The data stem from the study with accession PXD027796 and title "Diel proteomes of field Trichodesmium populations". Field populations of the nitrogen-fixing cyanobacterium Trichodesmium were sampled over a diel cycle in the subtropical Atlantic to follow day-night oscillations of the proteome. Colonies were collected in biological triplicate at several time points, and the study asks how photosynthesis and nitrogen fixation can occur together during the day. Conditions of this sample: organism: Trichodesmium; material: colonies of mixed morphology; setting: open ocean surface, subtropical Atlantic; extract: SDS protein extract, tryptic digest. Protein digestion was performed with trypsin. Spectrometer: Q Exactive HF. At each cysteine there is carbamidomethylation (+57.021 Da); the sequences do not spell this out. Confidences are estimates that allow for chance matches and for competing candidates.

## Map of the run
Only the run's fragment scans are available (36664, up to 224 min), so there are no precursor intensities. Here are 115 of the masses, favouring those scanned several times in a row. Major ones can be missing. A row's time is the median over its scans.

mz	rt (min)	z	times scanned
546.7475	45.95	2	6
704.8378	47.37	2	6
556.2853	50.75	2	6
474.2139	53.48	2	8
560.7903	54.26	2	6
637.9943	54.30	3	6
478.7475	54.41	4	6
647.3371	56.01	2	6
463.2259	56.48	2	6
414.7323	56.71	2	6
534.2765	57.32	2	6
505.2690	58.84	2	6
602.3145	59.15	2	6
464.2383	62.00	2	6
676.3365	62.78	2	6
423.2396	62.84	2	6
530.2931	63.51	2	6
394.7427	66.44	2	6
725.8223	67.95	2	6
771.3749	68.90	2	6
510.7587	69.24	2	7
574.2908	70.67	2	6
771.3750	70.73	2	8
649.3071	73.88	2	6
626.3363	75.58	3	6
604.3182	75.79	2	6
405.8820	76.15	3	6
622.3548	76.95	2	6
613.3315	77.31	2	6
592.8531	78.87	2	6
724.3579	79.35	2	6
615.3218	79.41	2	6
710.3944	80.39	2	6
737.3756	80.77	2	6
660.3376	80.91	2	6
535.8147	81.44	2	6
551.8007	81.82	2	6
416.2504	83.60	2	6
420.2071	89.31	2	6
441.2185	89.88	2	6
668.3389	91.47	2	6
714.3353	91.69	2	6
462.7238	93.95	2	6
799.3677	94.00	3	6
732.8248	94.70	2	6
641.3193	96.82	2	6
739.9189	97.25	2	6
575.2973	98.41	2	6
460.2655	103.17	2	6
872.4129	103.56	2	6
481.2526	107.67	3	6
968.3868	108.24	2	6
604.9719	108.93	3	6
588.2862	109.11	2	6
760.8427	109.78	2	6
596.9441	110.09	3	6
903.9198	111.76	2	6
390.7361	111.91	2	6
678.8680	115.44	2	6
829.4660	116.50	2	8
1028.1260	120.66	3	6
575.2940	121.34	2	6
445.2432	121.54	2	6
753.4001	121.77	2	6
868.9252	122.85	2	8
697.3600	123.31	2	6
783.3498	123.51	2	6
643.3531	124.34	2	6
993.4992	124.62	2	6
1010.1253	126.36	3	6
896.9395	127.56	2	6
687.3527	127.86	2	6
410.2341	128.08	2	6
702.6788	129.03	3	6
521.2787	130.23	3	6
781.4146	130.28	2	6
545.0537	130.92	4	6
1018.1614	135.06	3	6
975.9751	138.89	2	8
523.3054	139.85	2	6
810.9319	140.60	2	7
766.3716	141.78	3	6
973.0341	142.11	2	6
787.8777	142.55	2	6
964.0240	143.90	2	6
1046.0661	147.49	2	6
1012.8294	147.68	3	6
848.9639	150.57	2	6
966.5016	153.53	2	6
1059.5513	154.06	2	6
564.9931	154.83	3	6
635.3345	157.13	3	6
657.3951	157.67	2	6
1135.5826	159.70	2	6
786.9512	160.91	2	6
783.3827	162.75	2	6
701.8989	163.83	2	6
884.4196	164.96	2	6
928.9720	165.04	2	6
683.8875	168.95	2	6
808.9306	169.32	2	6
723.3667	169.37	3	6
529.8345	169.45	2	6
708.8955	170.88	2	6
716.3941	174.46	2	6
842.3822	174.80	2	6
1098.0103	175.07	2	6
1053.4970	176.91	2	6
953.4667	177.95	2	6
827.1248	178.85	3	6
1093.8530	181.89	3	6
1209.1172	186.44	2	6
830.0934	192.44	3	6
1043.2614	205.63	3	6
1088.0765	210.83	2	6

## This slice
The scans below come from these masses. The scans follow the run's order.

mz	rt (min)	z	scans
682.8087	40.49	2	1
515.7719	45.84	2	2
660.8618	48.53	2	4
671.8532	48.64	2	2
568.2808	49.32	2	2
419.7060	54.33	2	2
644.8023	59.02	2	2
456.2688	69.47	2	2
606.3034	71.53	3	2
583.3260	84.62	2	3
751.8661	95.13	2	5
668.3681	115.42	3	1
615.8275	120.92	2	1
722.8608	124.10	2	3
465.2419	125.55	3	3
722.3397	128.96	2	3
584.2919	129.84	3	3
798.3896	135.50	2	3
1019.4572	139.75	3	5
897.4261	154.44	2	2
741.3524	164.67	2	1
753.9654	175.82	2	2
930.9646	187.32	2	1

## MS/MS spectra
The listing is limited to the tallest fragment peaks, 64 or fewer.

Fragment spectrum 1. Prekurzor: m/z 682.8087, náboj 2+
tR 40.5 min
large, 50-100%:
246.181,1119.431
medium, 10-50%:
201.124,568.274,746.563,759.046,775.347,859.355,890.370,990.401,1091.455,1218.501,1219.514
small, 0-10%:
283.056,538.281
Rank 1: not identified

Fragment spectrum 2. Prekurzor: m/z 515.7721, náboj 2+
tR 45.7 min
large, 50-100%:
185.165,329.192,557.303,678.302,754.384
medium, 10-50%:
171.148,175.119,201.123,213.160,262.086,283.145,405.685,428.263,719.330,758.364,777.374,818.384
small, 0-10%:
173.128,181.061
Rank 1: IVNM[Oxidation]EVPGR
Match confidence: 0.98
Marked peaks: 175.119 y1 | 185.165 a2 | 213.160 b2 | 262.086 NM[Oxidation] internal | 329.192 y3 | 428.263 y4 | 557.303 y5 | 754.384 y7-64 | 818.384 y7

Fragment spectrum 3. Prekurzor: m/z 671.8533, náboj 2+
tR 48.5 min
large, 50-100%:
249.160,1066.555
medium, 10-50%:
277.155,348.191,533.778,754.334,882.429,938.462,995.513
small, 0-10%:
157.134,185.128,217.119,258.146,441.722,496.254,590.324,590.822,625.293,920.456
Rank 1: YIAIKEEQAQK, carrying a sodium ion in place of a proton (+21.982 Da) at an undetermined site
Match confidence: 0.90
Marked peaks: 157.134 IA-28 internal | 185.128 IA internal | 249.160 a2 | 258.146 y2-17 | 277.155 b2 | 348.191 b3 | 441.722 y7^2 | 533.778 y9^2 | 590.324 y10^2 | 590.822 y10^2 isotope | 625.293 y5 | 754.334 y6 | 882.429 y7 | 995.513 y8 | 1066.555 y9

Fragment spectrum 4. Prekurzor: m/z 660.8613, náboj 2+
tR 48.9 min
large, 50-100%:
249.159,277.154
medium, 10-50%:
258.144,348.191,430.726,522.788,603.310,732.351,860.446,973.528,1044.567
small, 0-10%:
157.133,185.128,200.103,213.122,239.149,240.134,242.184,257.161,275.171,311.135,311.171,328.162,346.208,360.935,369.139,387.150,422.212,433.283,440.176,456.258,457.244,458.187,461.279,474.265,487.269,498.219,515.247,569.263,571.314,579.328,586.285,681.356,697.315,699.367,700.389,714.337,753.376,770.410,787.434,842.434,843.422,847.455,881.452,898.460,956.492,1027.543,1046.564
Against scan 3, this peptide measures about 21.98 Da lighter. The peaks in common include scan 3's b2 and b3. Shifted by that mass, divided by the ion's charge: that scan's y5 to 603.310, y6 to 732.351, y7 to 860.446, y7^2 to 430.726, y8 to 973.528.
Rank 1: YIAIKEEQAQK
Match confidence: 0.99
Marked peaks: 157.133 IA-28 internal | 185.128 IA internal | 200.103 QA internal | 242.184 IK internal | 249.159 a2 | 257.161 y2-18 | 258.144 y2-17 | 275.171 y2 | 277.154 b2 | 328.162 QAQ internal | 346.208 y3 | 348.191 b3 | 369.139 EEQ-18 internal | 387.150 EEQ internal | 422.212 y7-17^2 | 430.726 y7^2 | 433.283 a4 | 456.258 y4-18 | 457.244 y4-17 | 458.187 EEQA internal | 461.279 b4 | 474.265 y4 | 487.269 y8^2 | 515.247 KEEQ internal | 522.788 y9^2 | 579.328 y10^2 | 586.285 y5-17 | 603.310 y5 | 714.337 y6-18 | 732.351 y6 | 842.434 y7-18 | 843.422 y7-17 | 847.455 b7 | 860.446 y7 | 973.528 y8 | 1027.543 y9-17 | 1044.567 y9

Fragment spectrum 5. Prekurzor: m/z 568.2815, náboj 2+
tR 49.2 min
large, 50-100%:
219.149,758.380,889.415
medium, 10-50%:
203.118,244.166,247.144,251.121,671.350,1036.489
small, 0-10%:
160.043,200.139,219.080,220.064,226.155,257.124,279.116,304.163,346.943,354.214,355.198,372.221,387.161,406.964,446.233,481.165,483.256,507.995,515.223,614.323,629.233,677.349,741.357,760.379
Rank 1: VFMSGNQQPK
Match confidence: 0.99
Marked peaks: 219.080 MS internal | 219.149 a2 | 226.155 y2-18 | 244.166 y2 | 247.144 b2 | 251.121 FM-28 internal | 257.124 QQ internal | 279.116 FM internal | 354.214 y3-18 | 355.198 y3-17 | 372.221 y3 | 387.161 SGNQ internal | 483.256 y4-17 | 614.323 y5 | 671.350 y6 | 741.357 y7-17 | 758.380 y7 | 889.415 y8 | 1036.489 y9

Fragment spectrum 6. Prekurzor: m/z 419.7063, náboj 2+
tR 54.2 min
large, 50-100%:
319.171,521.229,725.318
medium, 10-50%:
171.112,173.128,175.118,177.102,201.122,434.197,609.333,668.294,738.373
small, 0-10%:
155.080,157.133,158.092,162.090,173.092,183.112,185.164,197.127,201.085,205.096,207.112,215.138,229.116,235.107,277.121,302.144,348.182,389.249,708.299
Rank 1: IGFSDGSR
Match confidence: 0.99
Marked peaks: 158.092 y1-17 | 171.112 b2 | 175.118 y1 | 177.102 GF-28 internal | 205.096 GF internal | 207.112 FS-28 internal | 235.107 FS internal | 302.144 y3-17 | 319.171 y3 | 434.197 y4 | 521.229 y5 | 668.294 y6 | 708.299 y7-17 | 725.318 y7

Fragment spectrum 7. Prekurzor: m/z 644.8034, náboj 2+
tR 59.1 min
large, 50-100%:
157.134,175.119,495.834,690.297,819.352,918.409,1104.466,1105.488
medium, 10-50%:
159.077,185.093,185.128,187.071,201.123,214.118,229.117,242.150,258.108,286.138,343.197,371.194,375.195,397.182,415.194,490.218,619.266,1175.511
Rank 1: LAGEVEAEDAER
Match confidence: 0.99
Marked peaks: 157.134 a2 | 159.077 GE-28 internal | 175.119 y1 | 185.128 b2 | 187.071 GE internal | 201.123 EV-28 internal | 229.117 EV internal | 242.150 b3 | 258.108 AGE internal | 286.138 GEV internal | 343.197 a4 | 371.194 b4 | 375.195 y3 | 490.218 y4 | 619.266 y5 | 690.297 y6 | 819.352 y7 | 918.409 y8 | 1104.466 y10 | 1175.511 y11

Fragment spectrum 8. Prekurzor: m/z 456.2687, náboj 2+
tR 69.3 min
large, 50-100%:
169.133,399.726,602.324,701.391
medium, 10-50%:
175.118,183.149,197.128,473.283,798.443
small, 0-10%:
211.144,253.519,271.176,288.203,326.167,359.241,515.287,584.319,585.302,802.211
Rank 1: IPVENAIR
Match confidence: 0.60
Not ruled out: IPVENALR, probability 0.35
Marked peaks (first sequence): 169.133 PV-28 internal | 175.118 y1 | 183.149 a2 | 197.128 PV internal | 211.144 b2 | 271.176 y2-17 | 288.203 y2 | 359.241 y3 | 399.726 y7^2 | 473.283 y4 | 584.319 y5-18 | 585.302 y5-17 | 602.324 y5 | 701.391 y6 | 798.443 y7

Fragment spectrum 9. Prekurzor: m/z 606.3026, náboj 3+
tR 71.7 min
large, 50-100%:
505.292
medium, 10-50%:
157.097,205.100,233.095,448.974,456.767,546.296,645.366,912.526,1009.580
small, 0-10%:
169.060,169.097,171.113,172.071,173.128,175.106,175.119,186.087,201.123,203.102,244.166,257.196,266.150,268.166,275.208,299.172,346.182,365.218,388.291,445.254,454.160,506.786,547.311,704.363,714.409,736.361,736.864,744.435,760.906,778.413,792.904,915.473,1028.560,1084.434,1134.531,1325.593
Rank 1: TMIGQEELHNM[Oxidation]EIKK
Match confidence: 0.99
Marked peaks: 205.100 a2 | 233.095 b2 | 257.196 y2-18 | 275.208 y2 | 299.172 IGQ internal | 346.182 b3 | 388.291 y3 | 704.363 y12-64^2 | 736.361 y12^2 | 736.864 y12^2 isotope | 760.906 y13-64^2 | 778.413 y6 | 792.904 y13^2 | 915.473 y7 | 1028.560 y8

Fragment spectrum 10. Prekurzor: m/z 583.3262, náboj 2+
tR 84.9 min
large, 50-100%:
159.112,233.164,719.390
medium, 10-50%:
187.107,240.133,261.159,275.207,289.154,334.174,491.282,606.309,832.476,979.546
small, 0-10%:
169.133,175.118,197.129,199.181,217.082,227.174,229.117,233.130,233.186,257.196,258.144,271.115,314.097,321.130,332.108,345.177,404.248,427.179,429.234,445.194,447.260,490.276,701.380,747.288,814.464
Rank 1: SVFIIDSEKK
Match confidence: 0.99
Marked peaks: 159.112 a2 | 187.107 b2 | 199.181 II-28 internal | 217.082 SE internal | 227.174 II internal | 229.117 ID internal | 233.164 FI-28 internal | 240.133 EK-18 internal | 257.196 y2-18 | 258.144 EK internal | 261.159 FI internal | 275.207 y2 | 314.097 DSE-18 internal | 332.108 DSE internal | 334.174 b3 | 345.177 SEK internal | 404.248 y3 | 429.234 IIDS internal | 445.194 IDSE internal | 447.260 b4 | 490.276 y8^2 | 491.282 y4 | 606.309 y5 | 701.380 y6-18 | 719.390 y6 | 814.464 y7-18 | 832.476 y7 | 979.546 y8

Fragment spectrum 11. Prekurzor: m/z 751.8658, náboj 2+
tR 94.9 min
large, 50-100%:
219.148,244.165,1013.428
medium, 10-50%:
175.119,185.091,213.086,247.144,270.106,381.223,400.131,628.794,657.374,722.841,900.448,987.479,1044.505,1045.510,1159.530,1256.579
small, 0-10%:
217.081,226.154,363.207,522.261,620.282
Rank 1: VFPDGSNEYLHPK
Match confidence: 0.99
Marked peaks: 185.091 PD-28 internal | 213.086 PD internal | 219.148 a2 | 226.154 y2-18 | 244.165 y2 | 247.144 b2 | 270.106 PDG internal | 381.223 y3 | 620.282 y11-17^2 | 628.794 y11^2 | 657.374 y5 | 900.448 y7 | 987.479 y8 | 1044.505 y9 | 1045.510 y9 isotope | 1159.530 y10 | 1256.579 y11

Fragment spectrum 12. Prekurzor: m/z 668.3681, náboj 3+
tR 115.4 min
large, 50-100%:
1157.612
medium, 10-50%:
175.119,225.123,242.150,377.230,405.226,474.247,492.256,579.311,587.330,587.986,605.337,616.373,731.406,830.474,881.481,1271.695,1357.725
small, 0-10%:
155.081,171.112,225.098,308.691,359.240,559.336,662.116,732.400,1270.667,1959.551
Rank 1: LQPGLHSIPTEVDKEIAR
Match confidence: 0.90
Marked peaks: 155.081 PG internal | 171.112 GL internal | 175.119 y1 | 225.098 HS internal | 225.123 b2-17 | 242.150 b2 | 308.691 y5^2 | 359.240 y3 | 405.226 PGLH internal | 492.256 PGLHS internal | 579.311 y10^2 | 587.986 y16^3 | 605.337 PGLHSI internal | 616.373 y5 | 731.406 y6 | 830.474 y7 | 881.481 y16^2 | 1157.612 y10 | 1357.725 y12

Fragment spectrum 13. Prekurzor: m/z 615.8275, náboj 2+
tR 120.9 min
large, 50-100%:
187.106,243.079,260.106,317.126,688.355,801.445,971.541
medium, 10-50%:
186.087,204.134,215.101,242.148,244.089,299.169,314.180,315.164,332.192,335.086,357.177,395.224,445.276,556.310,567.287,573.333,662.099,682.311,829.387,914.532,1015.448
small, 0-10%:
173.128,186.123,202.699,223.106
Rank 1: MQGLIDQLQGK
Match confidence: 0.99
Marked peaks: 186.087 QG internal | 186.123 y2-18 | 187.106 y2-17 | 204.134 y2 | 242.148 QL internal | 243.079 b2-17 | 260.106 b2 | 299.169 QGL internal | 314.180 y3-18 | 315.164 y3-17 | 317.126 b3 | 332.192 y3 | 357.177 IDQ internal | 445.276 y4 | 556.310 y5-17 | 573.333 y5 | 688.355 y6 | 801.445 y7 | 914.532 y8 | 971.541 y9

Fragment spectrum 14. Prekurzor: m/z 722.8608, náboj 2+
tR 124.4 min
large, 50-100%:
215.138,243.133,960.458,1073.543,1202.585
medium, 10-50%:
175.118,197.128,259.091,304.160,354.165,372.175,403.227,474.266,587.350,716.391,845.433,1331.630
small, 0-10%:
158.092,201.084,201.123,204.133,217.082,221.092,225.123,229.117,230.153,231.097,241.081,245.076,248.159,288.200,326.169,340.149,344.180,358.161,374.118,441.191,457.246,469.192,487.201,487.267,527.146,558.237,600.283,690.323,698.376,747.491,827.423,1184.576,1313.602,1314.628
Rank 1: LEELDEELAVER
Match confidence: 0.99
Marked peaks: 158.092 y1-17 | 175.118 y1 | 201.123 LD-28 internal | 215.138 a2 | 217.082 DE-28 internal | 225.123 b2-18 | 229.117 LD internal | 231.097 EE-28 internal | 241.081 EE-18 internal | 243.133 b2 | 245.076 DE internal | 259.091 EE internal | 304.160 y2 | 340.149 ELD-18 internal | 344.180 a3 | 354.165 b3-18 | 358.161 ELD internal | 372.175 b3 | 374.118 DEE internal | 403.227 y3 | 474.266 y4 | 487.201 EELD internal | 587.350 y5 | 600.283 b5 | 698.376 y6-18 | 716.391 y6 | 827.423 y7-18 | 845.433 y7 | 960.458 y8 | 1073.543 y9 | 1184.576 y10-18 | 1202.585 y10 | 1331.630 y11

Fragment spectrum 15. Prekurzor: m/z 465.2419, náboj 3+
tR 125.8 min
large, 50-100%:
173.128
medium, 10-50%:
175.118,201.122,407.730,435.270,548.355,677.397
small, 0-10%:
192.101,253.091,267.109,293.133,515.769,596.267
Rank 1: SLYTDHEIFLR
Match confidence: 0.99
Marked peaks: 173.128 a2 | 175.118 y1 | 201.122 b2 | 253.091 DH internal | 267.109 HE internal | 407.730 y6^2 | 435.270 y3 | 515.769 y8^2 | 548.355 y4 | 677.397 y5

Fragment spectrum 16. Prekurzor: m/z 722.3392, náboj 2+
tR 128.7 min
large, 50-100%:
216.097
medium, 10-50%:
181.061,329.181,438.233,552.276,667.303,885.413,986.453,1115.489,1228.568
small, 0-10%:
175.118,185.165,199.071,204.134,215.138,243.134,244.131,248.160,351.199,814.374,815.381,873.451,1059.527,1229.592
Rank 1: SQIETAFDNSFGK
Match confidence: 0.99
Marked peaks: 199.071 b2-17 | 204.134 y2 | 215.138 IE-28 internal | 216.097 b2 | 243.134 IE internal | 329.181 b3 | 351.199 y3 | 438.233 y4 | 552.276 y5 | 667.303 y6 | 814.374 y7 | 885.413 y8 | 986.453 y9 | 1115.489 y10

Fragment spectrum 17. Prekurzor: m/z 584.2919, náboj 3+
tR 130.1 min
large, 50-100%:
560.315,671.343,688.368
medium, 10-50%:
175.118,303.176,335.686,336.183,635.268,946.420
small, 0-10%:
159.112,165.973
Rank 1: FPSTSDLESVQGSIQR
Match confidence: 0.90
Marked peaks: 175.118 y1 | 303.176 y2 | 335.686 y6-18^2 | 336.183 y6-17^2 | 560.315 y5 | 635.268 b6 | 671.343 y6-17 | 688.368 y6 | 946.420 b9-18

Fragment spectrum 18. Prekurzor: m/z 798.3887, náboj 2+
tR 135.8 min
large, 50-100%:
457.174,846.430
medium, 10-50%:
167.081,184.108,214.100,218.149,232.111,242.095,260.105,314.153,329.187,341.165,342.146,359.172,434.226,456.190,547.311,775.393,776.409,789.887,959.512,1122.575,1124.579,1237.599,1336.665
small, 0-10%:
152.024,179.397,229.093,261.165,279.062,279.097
Rank 1: QMVDYLANNLSEAK
Match confidence: 0.99
Marked peaks: 218.149 y2 | 229.093 NN internal | 232.111 a2 | 242.095 b2-18 | 260.105 b2 | 279.097 DY internal | 341.165 b3-18 | 342.146 b3-17 | 359.172 b3 | 434.226 y4 | 456.190 b4-18 | 457.174 b4-17 | 547.311 y5 | 775.393 y7 | 846.430 y8 | 959.512 y9 | 1122.575 y10 | 1237.599 y11 | 1336.665 y12

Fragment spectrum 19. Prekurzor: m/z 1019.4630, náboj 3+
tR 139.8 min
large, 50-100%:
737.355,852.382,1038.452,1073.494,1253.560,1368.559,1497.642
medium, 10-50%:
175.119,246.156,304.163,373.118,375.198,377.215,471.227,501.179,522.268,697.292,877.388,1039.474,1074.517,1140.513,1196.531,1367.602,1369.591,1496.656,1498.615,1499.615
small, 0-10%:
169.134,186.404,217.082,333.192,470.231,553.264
Rank 1: unidentified

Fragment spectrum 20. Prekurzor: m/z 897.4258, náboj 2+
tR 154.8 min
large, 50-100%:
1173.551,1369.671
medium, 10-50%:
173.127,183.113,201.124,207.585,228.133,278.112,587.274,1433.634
Rank 1: GGYFPVPPTDTMQDLR
Match confidence: 0.60
Marked peaks: 278.112 b3 | 587.274 y10^2 | 1173.551 y10 | 1369.671 y12

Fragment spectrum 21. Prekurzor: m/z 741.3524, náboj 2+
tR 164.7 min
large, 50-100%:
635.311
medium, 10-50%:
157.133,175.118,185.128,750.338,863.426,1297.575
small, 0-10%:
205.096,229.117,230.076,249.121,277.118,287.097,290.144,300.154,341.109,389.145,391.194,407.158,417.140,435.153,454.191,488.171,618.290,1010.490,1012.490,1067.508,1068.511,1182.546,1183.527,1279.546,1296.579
Rank 1: AIDDGFIDPFTDR
Match confidence: 0.90
Marked peaks: 157.133 a2 | 175.118 y1 | 185.128 b2 | 205.096 GF internal | 229.117 ID internal | 249.121 FT internal | 290.144 y2 | 300.154 b3 | 391.194 y3 | 454.191 b5-18 | 618.290 y5-17 | 635.311 y5 | 750.338 y6 | 863.426 y7 | 1010.490 y8 | 1067.508 y9 | 1068.511 y9 isotope | 1182.546 y10 | 1279.546 y11-18 | 1297.575 y11

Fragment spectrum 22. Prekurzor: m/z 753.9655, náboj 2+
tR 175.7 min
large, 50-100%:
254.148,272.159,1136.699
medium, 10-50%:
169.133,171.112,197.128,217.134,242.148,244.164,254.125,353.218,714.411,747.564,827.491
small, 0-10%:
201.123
Rank 1: GITVPVILGGAALTPK
Match confidence: 0.90
Marked peaks: 169.133 VP-28 internal | 171.112 b2 | 197.128 VP internal | 201.123 TV internal | 244.164 y2 | 254.148 b3-18 | 272.159 b3 | 353.218 b4-18 | 714.411 y8 | 827.491 y9 | 1136.699 y12

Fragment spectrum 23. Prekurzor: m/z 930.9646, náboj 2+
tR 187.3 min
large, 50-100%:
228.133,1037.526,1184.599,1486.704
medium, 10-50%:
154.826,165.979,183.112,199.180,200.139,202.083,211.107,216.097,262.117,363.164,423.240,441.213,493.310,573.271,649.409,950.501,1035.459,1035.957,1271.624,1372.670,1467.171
Rank 1: LNFNTSFSGEDLLFTR
Match confidence: 0.90
Marked peaks: 200.139 a2 | 211.107 b2-17 | 216.097 NT internal | 228.133 b2 | 262.117 NF internal | 363.164 FNT internal | 423.240 y3 | 573.271 b5-17 | 649.409 y5 | 950.501 y8 | 1037.526 y9 | 1184.599 y10 | 1271.624 y11 | 1372.670 y12 | 1486.704 y13

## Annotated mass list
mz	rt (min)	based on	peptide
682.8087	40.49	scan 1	no label
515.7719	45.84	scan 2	IVNM[Oxidation]EVPGR
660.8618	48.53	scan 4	YIAIKEEQAQK
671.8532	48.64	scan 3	YIAIKEEQAQK and a sodium ion in place of a proton (+21.982 Da), position not fixed by the fragments
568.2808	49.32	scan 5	VFMSGNQQPK
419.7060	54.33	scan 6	IGFSDGSR
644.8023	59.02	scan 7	LAGEVEAEDAER
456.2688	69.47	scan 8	IPVENAIR (I or L uncertain)
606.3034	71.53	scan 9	TMIGQEELHNM[Oxidation]EIKK
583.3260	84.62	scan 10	SVFIIDSEKK
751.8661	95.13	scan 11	VFPDGSNEYLHPK
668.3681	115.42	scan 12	LQPGLHSIPTEVDKEIAR
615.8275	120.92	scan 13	MQGLIDQLQGK
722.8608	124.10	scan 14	LEELDEELAVER
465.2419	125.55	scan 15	SLYTDHEIFLR
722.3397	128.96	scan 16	SQIETAFDNSFGK
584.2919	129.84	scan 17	FPSTSDLESVQGSIQR
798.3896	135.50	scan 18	QMVDYLANNLSEAK
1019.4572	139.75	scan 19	no label
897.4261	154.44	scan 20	GGYFPVPPTDTMQDLR (uncertain)
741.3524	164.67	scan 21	AIDDGFIDPFTDR
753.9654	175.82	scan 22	GITVPVILGGAALTPK
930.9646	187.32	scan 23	LNFNTSFSGEDLLFTR